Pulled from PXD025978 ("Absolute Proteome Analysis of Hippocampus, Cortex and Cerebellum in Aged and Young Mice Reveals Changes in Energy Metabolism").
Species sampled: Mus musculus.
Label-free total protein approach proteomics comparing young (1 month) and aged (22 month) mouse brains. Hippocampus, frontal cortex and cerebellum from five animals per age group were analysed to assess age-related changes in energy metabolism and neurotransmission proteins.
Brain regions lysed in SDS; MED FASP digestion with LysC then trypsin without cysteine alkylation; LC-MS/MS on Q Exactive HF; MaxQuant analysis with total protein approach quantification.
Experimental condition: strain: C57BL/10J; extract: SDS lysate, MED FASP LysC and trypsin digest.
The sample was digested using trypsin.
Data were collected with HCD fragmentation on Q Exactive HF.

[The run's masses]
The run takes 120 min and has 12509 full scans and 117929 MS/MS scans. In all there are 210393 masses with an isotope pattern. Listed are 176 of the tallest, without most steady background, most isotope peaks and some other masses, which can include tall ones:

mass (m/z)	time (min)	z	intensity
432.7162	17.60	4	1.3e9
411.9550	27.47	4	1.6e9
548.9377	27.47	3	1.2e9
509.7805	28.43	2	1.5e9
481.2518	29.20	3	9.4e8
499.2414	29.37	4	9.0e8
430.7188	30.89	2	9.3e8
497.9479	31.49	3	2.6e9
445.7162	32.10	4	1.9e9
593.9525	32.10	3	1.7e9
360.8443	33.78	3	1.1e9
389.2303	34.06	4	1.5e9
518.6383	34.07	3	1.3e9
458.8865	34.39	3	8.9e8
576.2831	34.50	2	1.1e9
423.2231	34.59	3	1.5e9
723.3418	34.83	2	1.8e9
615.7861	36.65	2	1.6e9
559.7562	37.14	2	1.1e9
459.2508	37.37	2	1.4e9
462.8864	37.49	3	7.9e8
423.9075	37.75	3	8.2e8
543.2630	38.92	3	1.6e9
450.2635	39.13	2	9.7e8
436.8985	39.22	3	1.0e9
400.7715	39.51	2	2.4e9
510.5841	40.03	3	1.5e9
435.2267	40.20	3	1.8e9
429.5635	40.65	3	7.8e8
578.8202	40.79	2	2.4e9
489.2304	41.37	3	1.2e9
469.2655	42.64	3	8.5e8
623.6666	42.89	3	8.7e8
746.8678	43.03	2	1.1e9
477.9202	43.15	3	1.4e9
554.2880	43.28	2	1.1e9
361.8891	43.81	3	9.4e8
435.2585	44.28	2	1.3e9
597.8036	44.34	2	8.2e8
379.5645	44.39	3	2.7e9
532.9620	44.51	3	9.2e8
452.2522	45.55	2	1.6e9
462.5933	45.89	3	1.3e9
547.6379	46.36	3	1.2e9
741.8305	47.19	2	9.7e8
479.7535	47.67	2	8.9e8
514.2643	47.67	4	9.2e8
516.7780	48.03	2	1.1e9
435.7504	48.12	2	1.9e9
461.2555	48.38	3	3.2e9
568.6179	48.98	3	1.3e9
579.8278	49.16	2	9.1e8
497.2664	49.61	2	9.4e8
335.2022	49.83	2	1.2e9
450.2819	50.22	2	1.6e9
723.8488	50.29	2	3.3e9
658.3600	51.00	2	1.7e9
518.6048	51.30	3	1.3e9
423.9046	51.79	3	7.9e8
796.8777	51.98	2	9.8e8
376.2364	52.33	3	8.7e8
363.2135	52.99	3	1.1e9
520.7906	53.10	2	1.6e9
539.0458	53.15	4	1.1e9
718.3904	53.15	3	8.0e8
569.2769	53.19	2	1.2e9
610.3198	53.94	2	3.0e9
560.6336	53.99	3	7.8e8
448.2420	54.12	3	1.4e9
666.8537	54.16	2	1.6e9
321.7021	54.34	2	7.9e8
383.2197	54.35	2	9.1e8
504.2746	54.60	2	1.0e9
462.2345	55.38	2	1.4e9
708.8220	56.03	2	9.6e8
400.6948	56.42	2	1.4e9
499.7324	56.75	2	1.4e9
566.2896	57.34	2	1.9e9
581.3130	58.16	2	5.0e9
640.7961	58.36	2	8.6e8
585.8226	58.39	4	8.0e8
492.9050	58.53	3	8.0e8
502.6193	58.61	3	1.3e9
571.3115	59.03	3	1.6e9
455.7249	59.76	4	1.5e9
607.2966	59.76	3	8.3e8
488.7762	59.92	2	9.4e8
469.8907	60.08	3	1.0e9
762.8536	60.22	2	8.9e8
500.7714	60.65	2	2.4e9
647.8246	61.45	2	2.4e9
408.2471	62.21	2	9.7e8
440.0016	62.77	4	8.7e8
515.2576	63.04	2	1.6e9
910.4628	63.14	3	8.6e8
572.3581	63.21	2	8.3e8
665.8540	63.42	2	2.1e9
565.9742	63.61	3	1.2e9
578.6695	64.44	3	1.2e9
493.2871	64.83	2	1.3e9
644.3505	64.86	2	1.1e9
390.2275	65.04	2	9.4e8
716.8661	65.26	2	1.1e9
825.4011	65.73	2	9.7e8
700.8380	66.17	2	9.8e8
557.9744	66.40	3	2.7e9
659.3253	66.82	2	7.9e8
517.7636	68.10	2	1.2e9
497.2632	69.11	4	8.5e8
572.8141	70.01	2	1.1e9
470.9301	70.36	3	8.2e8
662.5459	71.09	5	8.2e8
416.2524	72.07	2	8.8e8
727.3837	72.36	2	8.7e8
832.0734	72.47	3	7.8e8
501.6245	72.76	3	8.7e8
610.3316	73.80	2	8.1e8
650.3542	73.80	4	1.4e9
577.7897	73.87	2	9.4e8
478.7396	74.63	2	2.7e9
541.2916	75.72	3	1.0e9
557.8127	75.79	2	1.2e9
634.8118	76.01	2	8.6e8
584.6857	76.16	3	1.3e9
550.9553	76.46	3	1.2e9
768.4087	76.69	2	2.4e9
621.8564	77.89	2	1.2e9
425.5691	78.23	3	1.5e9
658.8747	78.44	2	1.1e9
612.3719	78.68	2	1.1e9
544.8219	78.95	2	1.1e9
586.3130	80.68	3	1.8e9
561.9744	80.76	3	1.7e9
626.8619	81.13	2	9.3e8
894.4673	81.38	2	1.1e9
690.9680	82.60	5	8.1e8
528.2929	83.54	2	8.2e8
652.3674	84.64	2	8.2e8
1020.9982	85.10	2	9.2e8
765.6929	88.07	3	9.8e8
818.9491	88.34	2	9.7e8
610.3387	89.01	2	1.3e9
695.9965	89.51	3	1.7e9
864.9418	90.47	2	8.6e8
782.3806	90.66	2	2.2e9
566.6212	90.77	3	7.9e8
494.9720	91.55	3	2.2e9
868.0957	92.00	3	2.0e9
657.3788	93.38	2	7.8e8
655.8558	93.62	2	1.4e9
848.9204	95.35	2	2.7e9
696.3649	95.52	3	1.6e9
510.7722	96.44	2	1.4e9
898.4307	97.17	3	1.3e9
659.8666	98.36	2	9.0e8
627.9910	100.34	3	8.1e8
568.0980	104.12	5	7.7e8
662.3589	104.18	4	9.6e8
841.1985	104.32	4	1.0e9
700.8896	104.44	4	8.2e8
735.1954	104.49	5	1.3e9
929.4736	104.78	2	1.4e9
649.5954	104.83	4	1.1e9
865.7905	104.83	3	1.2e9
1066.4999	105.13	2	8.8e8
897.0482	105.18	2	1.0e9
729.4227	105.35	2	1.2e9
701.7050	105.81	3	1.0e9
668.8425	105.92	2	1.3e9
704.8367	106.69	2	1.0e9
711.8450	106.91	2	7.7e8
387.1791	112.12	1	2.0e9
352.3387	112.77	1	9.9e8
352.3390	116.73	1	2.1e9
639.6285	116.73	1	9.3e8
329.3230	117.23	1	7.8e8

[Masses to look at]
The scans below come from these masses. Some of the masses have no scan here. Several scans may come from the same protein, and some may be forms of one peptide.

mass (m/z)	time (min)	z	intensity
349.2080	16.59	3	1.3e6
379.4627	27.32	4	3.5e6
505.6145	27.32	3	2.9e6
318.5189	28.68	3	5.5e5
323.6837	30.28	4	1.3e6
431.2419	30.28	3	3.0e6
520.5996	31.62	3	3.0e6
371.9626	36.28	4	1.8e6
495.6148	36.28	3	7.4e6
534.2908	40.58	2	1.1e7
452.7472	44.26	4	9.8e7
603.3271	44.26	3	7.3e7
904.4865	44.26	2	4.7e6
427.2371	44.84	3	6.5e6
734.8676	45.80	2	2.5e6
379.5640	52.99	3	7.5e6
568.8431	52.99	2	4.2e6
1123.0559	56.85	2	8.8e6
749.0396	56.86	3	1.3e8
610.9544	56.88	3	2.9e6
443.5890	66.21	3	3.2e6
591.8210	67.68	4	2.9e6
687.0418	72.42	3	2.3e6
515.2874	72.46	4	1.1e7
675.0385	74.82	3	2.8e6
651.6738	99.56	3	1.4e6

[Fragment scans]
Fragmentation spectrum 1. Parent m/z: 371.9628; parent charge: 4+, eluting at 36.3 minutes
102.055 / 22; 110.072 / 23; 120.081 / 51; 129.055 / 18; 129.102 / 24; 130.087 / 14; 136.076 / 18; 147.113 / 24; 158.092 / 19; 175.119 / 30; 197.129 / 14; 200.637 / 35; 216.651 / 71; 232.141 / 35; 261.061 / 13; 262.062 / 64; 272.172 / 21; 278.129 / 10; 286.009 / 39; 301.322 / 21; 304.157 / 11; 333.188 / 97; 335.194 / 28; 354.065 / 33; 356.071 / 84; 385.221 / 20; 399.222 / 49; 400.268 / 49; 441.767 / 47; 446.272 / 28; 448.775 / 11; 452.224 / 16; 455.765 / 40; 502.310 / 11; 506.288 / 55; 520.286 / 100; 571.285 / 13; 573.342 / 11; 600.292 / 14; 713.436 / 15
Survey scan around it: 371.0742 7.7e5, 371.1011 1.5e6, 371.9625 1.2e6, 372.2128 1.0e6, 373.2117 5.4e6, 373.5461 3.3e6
Top candidate: DRIQRQLEITGR (firm, 99%)
From: Syntaxin-1B (Stx1b, P61264)
Ion assignments: y1+ +R = 175.119, y2+ +G = 232.141, y3+ +T = 333.188, y4+ +I = 446.272, b3+ +DRI = 385.221, b5++ +QR = 335.194, b6++ +Q = 399.222, b7++ +L = 455.765, b8++ +E = 520.286, y1-NH3+ = 158.092, immonium E = 102.055

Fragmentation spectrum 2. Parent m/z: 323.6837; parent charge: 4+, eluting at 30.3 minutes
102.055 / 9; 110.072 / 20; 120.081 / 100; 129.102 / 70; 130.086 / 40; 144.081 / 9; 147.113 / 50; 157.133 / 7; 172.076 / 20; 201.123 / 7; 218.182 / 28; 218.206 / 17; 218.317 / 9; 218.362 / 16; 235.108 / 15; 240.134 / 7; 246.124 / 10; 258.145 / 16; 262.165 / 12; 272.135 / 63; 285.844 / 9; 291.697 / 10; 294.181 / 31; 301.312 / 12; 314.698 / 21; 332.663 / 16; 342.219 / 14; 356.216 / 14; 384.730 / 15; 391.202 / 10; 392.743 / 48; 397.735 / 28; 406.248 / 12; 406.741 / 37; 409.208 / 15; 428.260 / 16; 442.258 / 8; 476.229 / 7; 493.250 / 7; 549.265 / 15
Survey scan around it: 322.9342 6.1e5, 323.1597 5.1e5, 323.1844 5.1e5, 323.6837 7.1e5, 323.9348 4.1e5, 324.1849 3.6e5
Top candidate: GVRIRETADFK (firm, 99%)
From: Filamin-B (Flnb, Q80X90)
Ion assignments: y1+ +K = 147.113, y2+ +F = 294.181, y3+ +D = 409.208, b5++ = 291.697, b6++ +E = 356.216, b7++ +T = 406.741, b8++ +A = 442.258, y1-NH3+ = 130.086, y3-H2O+ = 391.202, b7-H2O++ = 397.735, a2+ = 129.102, immonium E = 102.055, immonium F = 120.081

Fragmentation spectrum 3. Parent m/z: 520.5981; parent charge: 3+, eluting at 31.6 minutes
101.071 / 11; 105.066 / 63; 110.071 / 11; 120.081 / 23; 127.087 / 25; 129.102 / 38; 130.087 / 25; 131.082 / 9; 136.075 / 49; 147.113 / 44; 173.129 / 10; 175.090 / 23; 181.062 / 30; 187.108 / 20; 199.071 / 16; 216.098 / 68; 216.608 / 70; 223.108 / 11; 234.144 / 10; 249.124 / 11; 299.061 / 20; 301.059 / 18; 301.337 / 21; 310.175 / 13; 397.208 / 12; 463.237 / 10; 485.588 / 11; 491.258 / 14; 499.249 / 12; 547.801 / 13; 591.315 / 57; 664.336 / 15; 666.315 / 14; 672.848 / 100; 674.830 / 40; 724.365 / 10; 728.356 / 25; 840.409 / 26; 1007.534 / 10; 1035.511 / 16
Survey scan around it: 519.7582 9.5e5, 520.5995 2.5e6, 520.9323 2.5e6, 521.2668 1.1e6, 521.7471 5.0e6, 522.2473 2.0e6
Top candidate: SQYSLTRAQQSYK (firm, 99%)
From: Ubiquitin-conjugating enzyme E2 Q1 (Ube2q1, Q7TSS2)
Ion assignments: y1+ +K = 147.113, y2+ +Y = 310.175, y3+ +S = 397.208, y6+ +AQQ = 724.365, y8++ +TR = 491.258, y9++ +L = 547.801, y10++ +S = 591.315, y11++ +Y = 672.848, b2+ +SQ = 216.098, b9+ = 1035.511, y1-H2O+ = 129.102, y1-NH3+ = 130.087, y11-NH3++ = 664.336, b2-NH3+ = 199.071, immonium Q = 101.071, immonium Y = 136.075

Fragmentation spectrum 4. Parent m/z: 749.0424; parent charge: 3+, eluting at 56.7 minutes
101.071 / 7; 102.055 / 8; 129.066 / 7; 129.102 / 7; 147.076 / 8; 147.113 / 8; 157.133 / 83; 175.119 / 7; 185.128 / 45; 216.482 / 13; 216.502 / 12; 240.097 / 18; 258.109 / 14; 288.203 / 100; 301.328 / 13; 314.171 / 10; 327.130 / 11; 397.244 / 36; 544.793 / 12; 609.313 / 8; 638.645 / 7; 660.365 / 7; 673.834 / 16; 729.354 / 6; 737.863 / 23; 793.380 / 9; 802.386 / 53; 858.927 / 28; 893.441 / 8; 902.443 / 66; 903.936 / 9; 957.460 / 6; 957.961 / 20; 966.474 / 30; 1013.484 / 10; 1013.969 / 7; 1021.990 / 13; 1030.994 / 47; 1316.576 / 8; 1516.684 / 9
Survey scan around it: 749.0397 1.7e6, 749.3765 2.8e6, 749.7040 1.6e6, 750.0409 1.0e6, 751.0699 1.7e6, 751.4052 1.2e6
Top candidate: AIEQSIEQEEGLNRSSADLR (firm, 99%)
From: Syntaxin-1B (Stx1b, P61264)
Ion assignments: y1+ +R = 175.119, y2+ +L = 288.203, y10++ = 544.793, y11++ +E = 609.313, y12++ +E = 673.834, y13++ +Q = 737.863, y14++ +E = 802.386, y15++ +I = 858.927, y16++ +S = 902.443, y17++ +Q = 966.474, y18++ +E = 1030.994, b2+ +AI = 185.128, b3+ +E = 314.171, y13-NH3++ = 729.354, y14-H2O++ = 793.380, y16-H2O++ = 893.441, y17-H2O++ = 957.460, y17-NH3++ = 957.961, y18-H2O++ = 1021.990, a2+ = 157.133, EQ-H2O internal = 240.097, EQ internal = 258.109, immonium Q = 101.071, immonium E = 102.055

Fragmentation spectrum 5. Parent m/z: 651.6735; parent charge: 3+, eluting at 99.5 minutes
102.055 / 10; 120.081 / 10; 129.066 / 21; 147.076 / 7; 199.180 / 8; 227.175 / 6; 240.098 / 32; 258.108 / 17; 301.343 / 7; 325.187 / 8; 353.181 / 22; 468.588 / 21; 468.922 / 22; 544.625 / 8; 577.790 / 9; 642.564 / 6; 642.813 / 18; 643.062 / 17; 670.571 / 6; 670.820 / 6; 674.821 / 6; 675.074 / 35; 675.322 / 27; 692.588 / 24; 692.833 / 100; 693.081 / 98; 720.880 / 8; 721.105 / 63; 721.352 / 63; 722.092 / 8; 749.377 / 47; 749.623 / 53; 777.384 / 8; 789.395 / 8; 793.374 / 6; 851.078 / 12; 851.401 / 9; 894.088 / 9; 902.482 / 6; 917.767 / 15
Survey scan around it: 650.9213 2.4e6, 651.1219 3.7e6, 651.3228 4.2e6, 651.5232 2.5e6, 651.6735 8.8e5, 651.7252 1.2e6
Top candidate: HAFPLSNGQVLFAFNYK (tentative, 60%)
From: Phosphatidylinositol-3-phosphate phosphatase MTMR1 (Mtmr1, Q9Z2C4), if the peptide is right
Ion assignments: y6+ = 789.395, y7+ +L = 902.482, y2-NH3++ = 147.076, b7-H2O+ = 749.377, immonium F = 120.081

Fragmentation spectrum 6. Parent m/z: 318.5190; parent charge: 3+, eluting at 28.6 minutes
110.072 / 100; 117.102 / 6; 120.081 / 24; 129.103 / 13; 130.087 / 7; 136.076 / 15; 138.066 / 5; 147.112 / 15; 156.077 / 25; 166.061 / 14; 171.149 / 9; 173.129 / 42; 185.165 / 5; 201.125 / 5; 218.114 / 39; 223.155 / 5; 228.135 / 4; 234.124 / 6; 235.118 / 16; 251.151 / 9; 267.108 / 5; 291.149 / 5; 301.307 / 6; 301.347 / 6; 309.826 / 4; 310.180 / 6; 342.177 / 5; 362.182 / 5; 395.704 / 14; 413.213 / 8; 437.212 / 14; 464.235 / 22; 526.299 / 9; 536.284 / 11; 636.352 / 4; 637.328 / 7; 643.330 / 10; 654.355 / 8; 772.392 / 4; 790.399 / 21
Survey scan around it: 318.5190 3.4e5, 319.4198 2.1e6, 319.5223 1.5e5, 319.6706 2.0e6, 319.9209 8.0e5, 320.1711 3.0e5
Top candidate: SLVQIHEK (good, 95%)
From: Ubiquitin-conjugating enzyme E2 Q1 (Ube2q1, Q7TSS2) (or a close relative)
Ion assignments: y1+ +K = 147.112, y3+ +HE = 413.213, y4+ +I = 526.299, y5+ +Q = 654.355, b2+ +SL = 201.125, y1-H2O+ = 129.103, y1-NH3+ = 130.087, y5-NH3+ = 637.328, b7-NH3+ = 790.399, b7-NH3++ = 395.704, a2+ = 173.129, IH-CO internal = 223.155, VQ internal = 228.135, IH internal = 251.151, HE internal = 267.108, immonium H = 110.072

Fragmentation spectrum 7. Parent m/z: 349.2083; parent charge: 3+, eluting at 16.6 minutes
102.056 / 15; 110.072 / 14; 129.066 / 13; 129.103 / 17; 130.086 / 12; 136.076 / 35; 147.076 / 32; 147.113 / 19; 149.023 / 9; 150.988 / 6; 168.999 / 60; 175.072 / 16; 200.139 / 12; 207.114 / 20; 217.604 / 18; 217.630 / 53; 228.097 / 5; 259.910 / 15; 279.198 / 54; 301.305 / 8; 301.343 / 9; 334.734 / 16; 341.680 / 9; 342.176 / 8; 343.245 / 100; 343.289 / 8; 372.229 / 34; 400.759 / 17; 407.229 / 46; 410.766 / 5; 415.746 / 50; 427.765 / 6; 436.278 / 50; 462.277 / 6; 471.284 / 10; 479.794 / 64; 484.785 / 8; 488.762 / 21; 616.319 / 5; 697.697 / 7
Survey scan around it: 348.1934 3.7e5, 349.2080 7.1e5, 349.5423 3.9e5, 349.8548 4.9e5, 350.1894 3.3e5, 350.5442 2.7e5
Top candidate: SSADLRIRK (good, 95%)
From: Syntaxin-1B (Stx1b, P61264) (or a close relative)
Ion assignments: y1+ +K = 147.113, y5++ = 343.245, y6++ +D = 400.759, y7++ +A = 436.278, y8++ +S = 479.794, b2+ +SS = 175.072, y1-H2O+ = 129.103, y1-NH3+ = 130.086, y3-NH3++ = 200.139, y5-NH3++ = 334.734, y7-NH3++ = 427.765, y8-NH3++ = 471.284, b3-H2O+ = 228.097, a2+ = 147.076

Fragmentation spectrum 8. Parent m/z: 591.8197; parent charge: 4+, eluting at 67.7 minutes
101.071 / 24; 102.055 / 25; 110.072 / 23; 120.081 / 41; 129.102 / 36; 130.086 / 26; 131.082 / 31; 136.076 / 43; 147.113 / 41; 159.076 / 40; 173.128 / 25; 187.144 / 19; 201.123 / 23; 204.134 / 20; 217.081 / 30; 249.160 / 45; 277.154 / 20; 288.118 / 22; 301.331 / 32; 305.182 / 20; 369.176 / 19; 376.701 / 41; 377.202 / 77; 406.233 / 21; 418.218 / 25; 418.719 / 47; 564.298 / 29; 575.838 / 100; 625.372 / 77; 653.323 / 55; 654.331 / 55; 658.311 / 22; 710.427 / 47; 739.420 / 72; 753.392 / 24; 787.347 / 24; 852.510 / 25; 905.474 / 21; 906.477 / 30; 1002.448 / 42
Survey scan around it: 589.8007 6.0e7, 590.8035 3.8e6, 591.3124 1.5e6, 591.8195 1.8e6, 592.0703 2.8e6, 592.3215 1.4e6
Top candidate: GERSVEESAGLVGLQLPRQPGGK (firm, 99%)
From: Protein FMC1 homolog (Fmc1, Q9CR13)
Ion assignments: y1+ +K = 147.113, y2+ +G = 204.134, y3++ +G = 131.082, y7+ = 739.420, y8+ +L = 852.510, y11++ +GLQ = 575.838, y12++ +V = 625.372, y14++ +GL = 710.427, b6+ = 658.311, b10+ = 1002.448, y1-H2O+ = 129.102, y1-NH3+ = 130.086, a2+ = 159.076, ESA internal = 288.118, immonium Q = 101.071, immonium E = 102.055

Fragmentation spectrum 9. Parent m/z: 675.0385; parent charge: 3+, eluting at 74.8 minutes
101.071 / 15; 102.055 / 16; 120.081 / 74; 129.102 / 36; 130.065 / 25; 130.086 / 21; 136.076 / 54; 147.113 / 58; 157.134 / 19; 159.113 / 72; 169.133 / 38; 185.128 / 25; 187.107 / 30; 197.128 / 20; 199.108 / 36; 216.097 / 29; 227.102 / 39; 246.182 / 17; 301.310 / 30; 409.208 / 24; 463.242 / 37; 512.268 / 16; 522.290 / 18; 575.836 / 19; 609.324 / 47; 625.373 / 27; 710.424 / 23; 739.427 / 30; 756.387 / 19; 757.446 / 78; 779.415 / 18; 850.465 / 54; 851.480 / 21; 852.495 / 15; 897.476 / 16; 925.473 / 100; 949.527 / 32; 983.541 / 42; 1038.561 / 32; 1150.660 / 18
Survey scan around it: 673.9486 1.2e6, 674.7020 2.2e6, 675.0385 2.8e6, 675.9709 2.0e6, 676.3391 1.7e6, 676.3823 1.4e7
Top candidate: SVEESAGLVGLQLPRQPGGK picked at isotope +1 (good, 90%)
From: Protein FMC1 homolog (Fmc1, Q9CR13)
Ion assignments: y1+ +K = 147.113, y7+ = 739.427, y8+ +L = 852.495, y11+ +GLQ = 1150.660, y11++ = 575.836, y12++ +V = 625.373, y14++ +GL = 710.424, b2+ +SV = 187.107, y1-H2O+ = 129.102, y1-NH3+ = 130.086, a2+ = 159.113, SAG internal = 216.097, immonium Q = 101.071, immonium E = 102.055

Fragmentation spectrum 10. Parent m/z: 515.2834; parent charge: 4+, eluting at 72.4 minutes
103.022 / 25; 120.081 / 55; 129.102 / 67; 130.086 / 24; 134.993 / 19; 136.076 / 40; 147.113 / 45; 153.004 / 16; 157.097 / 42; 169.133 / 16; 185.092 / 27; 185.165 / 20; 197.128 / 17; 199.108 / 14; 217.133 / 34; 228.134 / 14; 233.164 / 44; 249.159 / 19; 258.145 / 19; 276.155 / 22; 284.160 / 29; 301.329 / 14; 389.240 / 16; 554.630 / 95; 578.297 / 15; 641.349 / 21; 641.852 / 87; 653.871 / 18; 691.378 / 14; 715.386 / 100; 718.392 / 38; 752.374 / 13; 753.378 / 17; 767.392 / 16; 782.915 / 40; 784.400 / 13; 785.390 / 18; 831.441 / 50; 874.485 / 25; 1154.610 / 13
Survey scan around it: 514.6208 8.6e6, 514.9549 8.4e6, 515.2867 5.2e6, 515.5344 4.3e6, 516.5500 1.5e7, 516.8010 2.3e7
Top candidate: SPVLPEEAPFSRRFGLQK (good, 90%)
From: Protein phosphatase 1 regulatory subunit 12C (Ppp1r12c, Q3UMT1)
Ion assignments: y1+ +K = 147.113, y11++ = 653.871, y12++ +E = 718.392, y13++ +E = 782.915, y14++ +P = 831.441, y14+++ = 554.630, b2+ +SP = 185.092, b3+ +V = 284.160, b7+ = 752.374, y1-H2O+ = 129.102, y1-NH3+ = 130.086, y2-NH3+ = 258.145, a2+ = 157.097, PV-CO internal = 169.133, PV internal = 197.128, immonium F = 120.081

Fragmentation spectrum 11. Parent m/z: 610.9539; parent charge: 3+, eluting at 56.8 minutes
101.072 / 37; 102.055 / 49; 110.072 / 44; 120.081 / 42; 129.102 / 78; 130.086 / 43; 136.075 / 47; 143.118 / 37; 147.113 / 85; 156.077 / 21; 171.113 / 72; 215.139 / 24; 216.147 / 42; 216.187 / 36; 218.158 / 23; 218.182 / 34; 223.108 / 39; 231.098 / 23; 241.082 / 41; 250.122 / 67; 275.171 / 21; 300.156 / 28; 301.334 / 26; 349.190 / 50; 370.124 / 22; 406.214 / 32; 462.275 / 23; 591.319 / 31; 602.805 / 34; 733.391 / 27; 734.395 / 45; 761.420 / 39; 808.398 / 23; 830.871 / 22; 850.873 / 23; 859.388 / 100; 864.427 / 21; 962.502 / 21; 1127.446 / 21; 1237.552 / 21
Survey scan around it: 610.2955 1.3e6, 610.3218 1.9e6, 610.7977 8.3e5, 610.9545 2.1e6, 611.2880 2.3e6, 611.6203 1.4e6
Top candidate: IGAQSHGDNSCGIEIVCK (firm, 99%)
From: Phosphatidylinositol-3-phosphate phosphatase MTMR1 (Mtmr1, Q9Z2C4)
Ion assignments: y1+ +K = 147.113, y2+ +C = 250.122, y3+ +V = 349.190, y4+ +I = 462.275, y5+ +E = 591.319, y7+ +GI = 761.420, y8+ +C = 864.427, y12+ = 1237.552, y16++ = 830.871, y17++ +G = 859.388, b2+ +IG = 171.113, b12+ = 1127.446, y1-H2O+ = 129.102, y1-NH3+ = 130.086, y17-NH3++ = 850.873, a2+ = 143.118, GIE internal = 300.156, immonium Q = 101.072, immonium E = 102.055, immonium H = 110.072

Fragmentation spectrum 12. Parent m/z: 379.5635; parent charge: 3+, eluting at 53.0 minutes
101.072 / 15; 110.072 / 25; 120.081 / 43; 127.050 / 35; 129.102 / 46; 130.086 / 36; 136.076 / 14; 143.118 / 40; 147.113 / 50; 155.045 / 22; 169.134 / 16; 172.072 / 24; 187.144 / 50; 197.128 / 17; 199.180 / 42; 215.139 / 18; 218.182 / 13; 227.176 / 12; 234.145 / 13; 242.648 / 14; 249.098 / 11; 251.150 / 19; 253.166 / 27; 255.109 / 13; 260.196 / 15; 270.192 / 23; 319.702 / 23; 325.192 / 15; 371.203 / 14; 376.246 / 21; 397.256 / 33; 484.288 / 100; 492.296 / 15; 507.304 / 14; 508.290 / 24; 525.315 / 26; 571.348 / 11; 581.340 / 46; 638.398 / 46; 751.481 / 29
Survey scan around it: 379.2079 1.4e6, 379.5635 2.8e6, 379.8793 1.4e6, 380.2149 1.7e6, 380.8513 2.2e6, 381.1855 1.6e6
Top candidate: GNTLLLQHLK (firm, 99%)
From: Ubiquitin-conjugating enzyme E2 Q1 (Ube2q1, Q7TSS2)
Ion assignments: y1+ +K = 147.113, y2+ +L = 260.196, y3+ +H = 397.256, y4+ +Q = 525.315, y5+ +L = 638.398, y5++ = 319.702, y6+ +L = 751.481, y6++ = 376.246, b2+ +GN = 172.072, y1-H2O+ = 129.102, y1-NH3+ = 130.086, y4-H2O+ = 507.304, y4-NH3+ = 508.290, b2-NH3+ = 155.045, b3-H2O+ = 255.109, LLQH internal = 492.296, immonium Q = 101.072, immonium H = 110.072

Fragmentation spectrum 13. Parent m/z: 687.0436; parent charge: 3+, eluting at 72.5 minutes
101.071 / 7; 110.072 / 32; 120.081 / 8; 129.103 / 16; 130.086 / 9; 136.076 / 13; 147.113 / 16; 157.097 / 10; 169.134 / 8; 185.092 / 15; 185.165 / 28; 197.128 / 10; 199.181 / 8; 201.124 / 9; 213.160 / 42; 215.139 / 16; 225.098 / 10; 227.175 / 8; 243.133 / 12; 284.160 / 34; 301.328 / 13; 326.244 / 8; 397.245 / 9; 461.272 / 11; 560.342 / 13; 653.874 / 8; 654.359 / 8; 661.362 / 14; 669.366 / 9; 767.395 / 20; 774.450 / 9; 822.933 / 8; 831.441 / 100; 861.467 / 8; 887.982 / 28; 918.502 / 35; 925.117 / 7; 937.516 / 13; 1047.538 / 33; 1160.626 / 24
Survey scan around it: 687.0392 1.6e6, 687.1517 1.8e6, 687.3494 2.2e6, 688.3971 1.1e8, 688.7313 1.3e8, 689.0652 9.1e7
Top candidate: SPVLPEEAPFSRRFGLQK picked at isotope +1 (good, 90%)
From: Protein phosphatase 1 regulatory subunit 12C (Ppp1r12c, Q3UMT1)
Ion assignments: y1+ +K = 147.113, y11++ = 653.874, y14++ +PEE = 831.441, y15++ +L = 887.982, y16++ +V = 937.516, b2+ +SP = 185.092, b3+ +V = 284.160, b4+ +L = 397.245, y1-H2O+ = 129.103, y1-NH3+ = 130.086, y14-NH3++ = 822.933, a2+ = 157.097, immonium Q = 101.071, immonium F = 120.081

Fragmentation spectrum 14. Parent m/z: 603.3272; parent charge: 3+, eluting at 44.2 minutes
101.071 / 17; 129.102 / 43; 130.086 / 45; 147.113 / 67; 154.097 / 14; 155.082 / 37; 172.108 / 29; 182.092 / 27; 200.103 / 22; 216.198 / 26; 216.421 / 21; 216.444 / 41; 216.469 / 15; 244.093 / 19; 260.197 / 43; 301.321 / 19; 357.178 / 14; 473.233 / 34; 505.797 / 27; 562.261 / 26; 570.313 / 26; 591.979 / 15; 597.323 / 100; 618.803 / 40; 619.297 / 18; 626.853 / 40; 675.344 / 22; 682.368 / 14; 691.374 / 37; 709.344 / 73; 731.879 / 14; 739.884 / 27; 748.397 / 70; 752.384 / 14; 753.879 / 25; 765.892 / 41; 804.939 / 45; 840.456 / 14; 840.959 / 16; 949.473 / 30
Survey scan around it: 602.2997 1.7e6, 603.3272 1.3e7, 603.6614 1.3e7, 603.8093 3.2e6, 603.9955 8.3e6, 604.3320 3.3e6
Top candidate: QALNEIETRHNEIIK (firm, 99%)
From: Syntaxin-1B (Stx1b, P61264)
Ion assignments: y1+ +K = 147.113, y2+ +I = 260.197, y9++ = 570.313, y10++ +I = 626.853, y11++ +E = 691.374, y12++ +N = 748.397, y13++ +L = 804.939, y14++ +A = 840.456, b2+ +QA = 200.103, y1-H2O+ = 129.102, y1-NH3+ = 130.086, y11-H2O++ = 682.368, y12-NH3++ = 739.884, b2-H2O+ = 182.092, b12-H2O++ = 709.344, b13-H2O++ = 765.892, a1+ = 101.071, a2+ = 172.108, precursor-H2O+++ = 597.323, NE internal = 244.093, LNE internal = 357.178, y14++ 13C = 840.959

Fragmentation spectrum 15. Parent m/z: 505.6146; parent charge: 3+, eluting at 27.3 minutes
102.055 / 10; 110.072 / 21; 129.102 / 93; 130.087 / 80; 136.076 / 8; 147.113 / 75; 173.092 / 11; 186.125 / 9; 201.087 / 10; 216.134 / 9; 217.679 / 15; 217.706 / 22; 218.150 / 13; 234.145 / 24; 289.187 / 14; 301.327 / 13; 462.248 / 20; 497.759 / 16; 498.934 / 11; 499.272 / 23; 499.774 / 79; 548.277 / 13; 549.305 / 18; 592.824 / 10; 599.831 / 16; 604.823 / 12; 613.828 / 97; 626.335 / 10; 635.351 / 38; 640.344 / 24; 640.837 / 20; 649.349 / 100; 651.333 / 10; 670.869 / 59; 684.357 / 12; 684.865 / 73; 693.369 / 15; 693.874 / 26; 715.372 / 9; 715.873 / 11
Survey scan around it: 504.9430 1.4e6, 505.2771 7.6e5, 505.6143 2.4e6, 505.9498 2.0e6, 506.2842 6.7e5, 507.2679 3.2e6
Top candidate: AEITRRGVDVEAAK (good, 90%)
From: Protein phosphatase 1 regulatory subunit 12C (Ppp1r12c, Q3UMT1)
Ion assignments: y1+ +K = 147.113, y2+ +A = 218.150, y3+ +A = 289.187, b2+ +AE = 201.087, b9++ = 499.774, b10++ +V = 549.305, b11++ +E = 613.828, b12++ +A = 649.349, b13++ +A = 684.865, y1-H2O+ = 129.102, y1-NH3+ = 130.087, y11-NH3++ = 592.824, b11-H2O++ = 604.823, b12-H2O++ = 640.344, b12-NH3++ = 640.837, a2+ = 173.092, immonium E = 102.055

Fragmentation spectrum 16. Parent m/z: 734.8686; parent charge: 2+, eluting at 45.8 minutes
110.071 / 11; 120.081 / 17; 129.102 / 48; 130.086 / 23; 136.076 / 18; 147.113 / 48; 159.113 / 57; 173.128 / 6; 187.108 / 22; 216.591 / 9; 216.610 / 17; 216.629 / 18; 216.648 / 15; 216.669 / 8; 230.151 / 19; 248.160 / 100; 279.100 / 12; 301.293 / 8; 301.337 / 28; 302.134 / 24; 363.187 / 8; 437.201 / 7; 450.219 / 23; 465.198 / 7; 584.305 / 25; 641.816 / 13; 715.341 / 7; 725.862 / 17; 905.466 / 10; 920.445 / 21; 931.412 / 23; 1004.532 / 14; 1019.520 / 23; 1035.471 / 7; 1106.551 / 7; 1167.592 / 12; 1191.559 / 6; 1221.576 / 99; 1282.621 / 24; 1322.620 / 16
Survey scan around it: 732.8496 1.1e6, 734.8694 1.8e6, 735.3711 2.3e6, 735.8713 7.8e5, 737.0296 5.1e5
Top candidate: SVDYVERAVSDTK (firm, 99%)
From: Syntaxin-1B (Stx1b, P61264)
Ion assignments: y1+ +K = 147.113, y2+ +T = 248.160, y3+ +D = 363.187, y4+ +S = 450.219, y8+ = 905.466, y9+ +V = 1004.532, y10+ +Y = 1167.592, y10++ = 584.305, y11+ +D = 1282.621, y11++ = 641.816, b2+ +SV = 187.108, b3+ +D = 302.134, b4+ +Y = 465.198, b8+ = 920.445, b9+ +V = 1019.520, b10+ +S = 1106.551, b11+ +D = 1221.576, b12+ +T = 1322.620, y1-H2O+ = 129.102, y1-NH3+ = 130.086, y2-H2O+ = 230.151, a2+ = 159.113, a4+ = 437.201, precursor-H2O++ = 725.862, immonium Y = 136.076

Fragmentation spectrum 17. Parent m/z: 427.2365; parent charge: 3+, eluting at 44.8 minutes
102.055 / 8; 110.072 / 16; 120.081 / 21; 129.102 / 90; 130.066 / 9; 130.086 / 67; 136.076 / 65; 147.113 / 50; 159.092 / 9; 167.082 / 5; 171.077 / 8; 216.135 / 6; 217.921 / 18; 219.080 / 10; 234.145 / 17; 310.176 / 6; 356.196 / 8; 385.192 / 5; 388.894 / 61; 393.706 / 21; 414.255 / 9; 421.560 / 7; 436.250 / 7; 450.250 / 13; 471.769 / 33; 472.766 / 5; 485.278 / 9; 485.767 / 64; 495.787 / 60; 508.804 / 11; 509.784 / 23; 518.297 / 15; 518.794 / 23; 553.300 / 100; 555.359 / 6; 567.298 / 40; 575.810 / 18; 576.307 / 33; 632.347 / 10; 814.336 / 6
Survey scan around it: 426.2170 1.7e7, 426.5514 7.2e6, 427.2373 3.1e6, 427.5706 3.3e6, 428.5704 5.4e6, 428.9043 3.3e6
Top candidate: DMRNLRLAYK (good, 90%)
From: Phosphatidylinositol-3-phosphate phosphatase MTMR1 (Mtmr1, Q9Z2C4)
Ion assignments: y1+ +K = 147.113, y2+ +Y = 310.176, y9+++ = 388.894, b6++ = 393.706, b7++ +L = 450.250, b8++ +A = 485.767, b9++ +Y = 567.298, y1-H2O+ = 129.102, y1-NH3+ = 130.086, y8-NH3++ = 508.804, b6-NH3++ = 385.192, a2+ = 219.080, precursor-NH3+++ = 421.560, immonium Y = 136.076

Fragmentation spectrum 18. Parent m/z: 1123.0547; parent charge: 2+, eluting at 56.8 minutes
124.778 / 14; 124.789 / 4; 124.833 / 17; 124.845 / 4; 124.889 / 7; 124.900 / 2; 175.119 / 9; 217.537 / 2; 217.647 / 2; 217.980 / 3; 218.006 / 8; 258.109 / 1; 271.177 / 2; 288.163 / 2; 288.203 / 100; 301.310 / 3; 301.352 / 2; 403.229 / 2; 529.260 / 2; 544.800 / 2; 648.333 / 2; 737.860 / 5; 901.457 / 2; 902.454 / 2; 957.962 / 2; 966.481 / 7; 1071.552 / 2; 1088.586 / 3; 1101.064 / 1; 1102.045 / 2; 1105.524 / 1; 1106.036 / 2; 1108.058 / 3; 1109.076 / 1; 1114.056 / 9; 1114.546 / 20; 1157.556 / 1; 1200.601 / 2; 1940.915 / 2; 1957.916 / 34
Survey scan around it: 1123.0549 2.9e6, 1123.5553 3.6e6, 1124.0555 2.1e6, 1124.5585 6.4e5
The same neutral mass as scan 4, at another charge and at about the same time. Recurring here: scan 4's y1+, y2+, y10++, y13++, y16++ and y17++.
Top candidate: AIEQSIEQEEGLNRSSADLR (good, 90%)
From: Syntaxin-1B (Stx1b, P61264)
Ion assignments: y1+ +R = 175.119, y2+ +L = 288.203, y3+ +D = 403.229, y6+ +SSA = 648.333, y10+ = 1088.586, y10++ = 544.800, y13++ +QEE = 737.860, y16++ +SIE = 902.454, y17++ +Q = 966.481, b5+ = 529.260, b18+ = 1957.916, y2-NH3+ = 271.177, y8-NH3+ = 901.457, y10-NH3+ = 1071.552, y11-NH3+ = 1200.601, y17-NH3++ = 957.962, b18-NH3+ = 1940.915, precursor-H2O++ = 1114.056, precursor-NH3++ = 1114.546, EQ internal = 258.109

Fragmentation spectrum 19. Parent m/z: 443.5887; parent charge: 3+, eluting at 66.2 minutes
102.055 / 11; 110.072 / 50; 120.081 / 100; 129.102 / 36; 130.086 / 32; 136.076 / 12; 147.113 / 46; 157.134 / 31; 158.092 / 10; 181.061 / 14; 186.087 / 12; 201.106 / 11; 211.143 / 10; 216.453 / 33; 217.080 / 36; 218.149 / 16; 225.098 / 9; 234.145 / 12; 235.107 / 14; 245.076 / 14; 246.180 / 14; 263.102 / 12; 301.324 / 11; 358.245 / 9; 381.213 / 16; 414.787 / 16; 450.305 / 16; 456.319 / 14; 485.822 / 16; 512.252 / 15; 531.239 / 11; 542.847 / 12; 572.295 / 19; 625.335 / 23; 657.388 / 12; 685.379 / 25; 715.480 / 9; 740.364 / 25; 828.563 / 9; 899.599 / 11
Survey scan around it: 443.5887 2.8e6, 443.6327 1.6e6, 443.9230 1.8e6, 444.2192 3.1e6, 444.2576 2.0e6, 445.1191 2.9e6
Top candidate: DENAALIRVISK (firm, 99%)
From: Protein phosphatase 1 regulatory subunit 12C (Ppp1r12c, Q3UMT1)
Ion assignments: y1+ +K = 147.113, y2+ +S = 234.145, y6+ = 715.480, y6++ = 358.245, y7+ +L = 828.563, y7++ = 414.787, y8+ +A = 899.599, y8++ = 450.305, y9++ +A = 485.822, y10++ +N = 542.847, b2+ +DE = 245.076, y1-H2O+ = 129.102, y1-NH3+ = 130.086, a2+ = 217.080, immonium E = 102.055

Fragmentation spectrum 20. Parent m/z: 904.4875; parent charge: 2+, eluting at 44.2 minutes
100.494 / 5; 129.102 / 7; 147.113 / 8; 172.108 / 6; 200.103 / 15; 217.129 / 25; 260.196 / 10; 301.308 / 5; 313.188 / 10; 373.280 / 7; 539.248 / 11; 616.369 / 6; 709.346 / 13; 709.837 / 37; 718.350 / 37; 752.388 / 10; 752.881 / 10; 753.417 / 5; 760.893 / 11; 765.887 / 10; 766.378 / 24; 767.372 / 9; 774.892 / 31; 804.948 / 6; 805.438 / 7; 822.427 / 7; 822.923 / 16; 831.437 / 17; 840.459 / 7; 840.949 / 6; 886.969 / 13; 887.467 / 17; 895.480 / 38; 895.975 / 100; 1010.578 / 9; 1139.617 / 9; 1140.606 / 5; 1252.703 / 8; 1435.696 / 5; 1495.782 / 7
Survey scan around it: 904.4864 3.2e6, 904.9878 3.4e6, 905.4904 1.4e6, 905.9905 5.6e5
The same neutral mass as scan 14, in a different charge state and at about the same time. Shared peaks include that scan's b2+, y1+, y2+, y13++ and y14++.
Top candidate: QALNEIETRHNEIIK (firm, 99%)
From: Syntaxin-1B (Stx1b, P61264)
Ion assignments: y1+ +K = 147.113, y2+ +I = 260.196, y3+ +I = 373.280, y5+ +NE = 616.369, y6+ +H = 753.417, y8+ +TR = 1010.578, y9+ +E = 1139.617, y10+ +I = 1252.703, y12+ +NE = 1495.782, y13++ +L = 804.948, y14++ +A = 840.459, b2+ +QA = 200.103, b3+ +L = 313.188, b12+ = 1435.696, b12++ = 718.350, b13++ +I = 774.892, b14++ +I = 831.437, y1-H2O+ = 129.102, b5-NH3+ = 539.248, b12-H2O++ = 709.346, b12-NH3++ = 709.837, b13-H2O++ = 765.887, b13-NH3++ = 766.378, b14-H2O++ = 822.427, b14-NH3++ = 822.923, a2+ = 172.108, precursor-H2O++ = 895.480, precursor-NH3++ = 895.975

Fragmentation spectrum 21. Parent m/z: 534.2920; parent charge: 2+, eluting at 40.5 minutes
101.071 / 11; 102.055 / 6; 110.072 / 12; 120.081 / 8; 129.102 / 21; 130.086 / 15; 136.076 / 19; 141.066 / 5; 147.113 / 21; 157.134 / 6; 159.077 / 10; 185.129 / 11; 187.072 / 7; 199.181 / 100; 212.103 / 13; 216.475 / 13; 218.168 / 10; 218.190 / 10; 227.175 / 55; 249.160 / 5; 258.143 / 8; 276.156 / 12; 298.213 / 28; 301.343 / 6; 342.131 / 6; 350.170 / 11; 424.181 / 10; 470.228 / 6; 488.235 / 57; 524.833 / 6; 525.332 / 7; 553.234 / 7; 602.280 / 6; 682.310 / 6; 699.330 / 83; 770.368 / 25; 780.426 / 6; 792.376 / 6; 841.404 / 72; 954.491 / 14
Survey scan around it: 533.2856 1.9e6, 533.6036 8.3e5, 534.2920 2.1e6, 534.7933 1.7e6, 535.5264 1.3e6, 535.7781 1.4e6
Top candidate: ILAAPNPDEK (firm, 99%)
From: Syntaxin-1B (Stx1b, P61264)
Ion assignments: y1+ +K = 147.113, y2+ +E = 276.156, y4+ +PD = 488.235, y5+ +N = 602.280, y6+ +P = 699.330, y6++ = 350.170, y7+ +A = 770.368, y8+ +A = 841.404, y9+ +L = 954.491, b2+ +IL = 227.175, b3+ +A = 298.213, y1-H2O+ = 129.102, y1-NH3+ = 130.086, y2-H2O+ = 258.143, y4-H2O+ = 470.228, y6-NH3+ = 682.310, a2+ = 199.181, LA-CO internal = 157.134, LA internal = 185.129, PN internal = 212.103, PDE internal = 342.131, PNPD internal = 424.181, immonium E = 102.055

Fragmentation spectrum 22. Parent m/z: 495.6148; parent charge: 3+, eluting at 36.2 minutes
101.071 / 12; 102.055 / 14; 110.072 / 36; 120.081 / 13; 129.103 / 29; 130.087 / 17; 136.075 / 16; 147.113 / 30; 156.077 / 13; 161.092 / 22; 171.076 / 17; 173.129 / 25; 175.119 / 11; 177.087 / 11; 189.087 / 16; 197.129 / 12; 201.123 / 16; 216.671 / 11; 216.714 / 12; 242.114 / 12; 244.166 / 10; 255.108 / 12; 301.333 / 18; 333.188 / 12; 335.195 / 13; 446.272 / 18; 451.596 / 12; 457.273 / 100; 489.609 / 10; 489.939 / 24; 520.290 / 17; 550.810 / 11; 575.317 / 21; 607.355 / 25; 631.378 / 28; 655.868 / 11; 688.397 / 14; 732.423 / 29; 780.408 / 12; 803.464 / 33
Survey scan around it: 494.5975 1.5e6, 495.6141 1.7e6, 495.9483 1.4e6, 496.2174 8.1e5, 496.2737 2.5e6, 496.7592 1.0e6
The same neutral mass as scan 1, at another charge and at about the same time. Shared peaks include that scan's b5++, b8++, y1+, y3+ and y4+.
Top candidate: DRIQRQLEITGR (firm, 99%)
From: Syntaxin-1B (Stx1b, P61264)
Ion assignments: y1+ +R = 175.119, y3+ +TG = 333.188, y4+ +I = 446.272, y5+ +E = 575.317, y6+ +L = 688.397, y9++ +QRQ = 550.810, y10++ +I = 607.355, y11+++ +R = 457.273, b5++ = 335.195, b8++ +QLE = 520.290, b11++ +ITG = 655.868, b2-NH3+ = 255.108, b6-NH3+ = 780.408, precursor-H2O+++ = 489.609, precursor-NH3+++ = 489.939, immonium Q = 101.071, immonium E = 102.055

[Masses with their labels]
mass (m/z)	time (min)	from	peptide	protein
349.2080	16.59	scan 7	SSADLRIRK	Stx1b (or a close relative)
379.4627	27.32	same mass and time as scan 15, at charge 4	AEITRRGVDVEAAK	Ppp1r12c
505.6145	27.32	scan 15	AEITRRGVDVEAAK	Ppp1r12c
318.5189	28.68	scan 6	SLVQIHEK	Ube2q1 (or a close relative)
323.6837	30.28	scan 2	GVRIRETADFK	Flnb
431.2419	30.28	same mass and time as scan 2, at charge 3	GVRIRETADFK	Flnb
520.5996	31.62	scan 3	SQYSLTRAQQSYK	Ube2q1
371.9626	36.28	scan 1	DRIQRQLEITGR	Stx1b
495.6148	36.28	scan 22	DRIQRQLEITGR	Stx1b
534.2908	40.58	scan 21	ILAAPNPDEK	Stx1b
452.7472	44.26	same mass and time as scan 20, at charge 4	QALNEIETRHNEIIK	Stx1b
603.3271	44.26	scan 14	QALNEIETRHNEIIK	Stx1b
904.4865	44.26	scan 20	QALNEIETRHNEIIK	Stx1b
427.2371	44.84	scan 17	DMRNLRLAYK	Mtmr1
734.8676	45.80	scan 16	SVDYVERAVSDTK	Stx1b
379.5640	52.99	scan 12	GNTLLLQHLK	Ube2q1
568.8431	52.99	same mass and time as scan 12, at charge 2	GNTLLLQHLK	Ube2q1
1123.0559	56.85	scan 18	AIEQSIEQEEGLNRSSADLR	Stx1b
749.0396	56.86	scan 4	AIEQSIEQEEGLNRSSADLR	Stx1b
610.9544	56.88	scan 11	IGAQSHGDNSCGIEIVCK	Mtmr1
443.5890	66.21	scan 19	DENAALIRVISK	Ppp1r12c
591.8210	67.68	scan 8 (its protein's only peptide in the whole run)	GERSVEESAGLVGLQLPRQPGGK	Fmc1 (rests on one peptide)
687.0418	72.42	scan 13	SPVLPEEAPFSRRFGLQK picked at isotope +1	Ppp1r12c
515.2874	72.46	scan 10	SPVLPEEAPFSRRFGLQK	Ppp1r12c
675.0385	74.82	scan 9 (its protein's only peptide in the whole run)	SVEESAGLVGLQLPRQPGGK picked at isotope +1	Fmc1 (rests on one peptide)
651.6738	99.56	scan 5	HAFPLSNGQVLFAFNYK (uncertain)	Mtmr1, if the peptide is right

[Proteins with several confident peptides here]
- Scans 1, 4, 7, 14, 16, 18, 20, 21 and 22: 6 peptides of Syntaxin-1B (Stx1b, P61264). These scans cover residues 60-69, 94-116, 146-157, 189-203 and 239-251 of its 288 residues. 1 of the peptides could also come from a close relative.
- Scans 3, 6 and 12: 3 peptides of Ubiquitin-conjugating enzyme E2 Q1 (Ube2q1, Q7TSS2). These scans cover residues 141-150 and 391-411 of its 422 residues. 1 of the peptides could also come from a close relative.
- Scans 8 and 9: 2 peptides of Protein FMC1 homolog (Fmc1, Q9CR13). These scans cover residues 87-109 of its 113 residues.
- Scans 10, 13, 15 and 19: 3 peptides of Protein phosphatase 1 regulatory subunit 12C (Ppp1r12c, Q3UMT1). These scans cover residues 189-202, 411-428 and 768-779 of its 782 residues.
- Scans 11 and 17: 2 peptides of Phosphatidylinositol-3-phosphate phosphatase MTMR1 (Mtmr1, Q9Z2C4). These scans cover residues 164-191 of its 669 residues. Scan 5 may belong here too.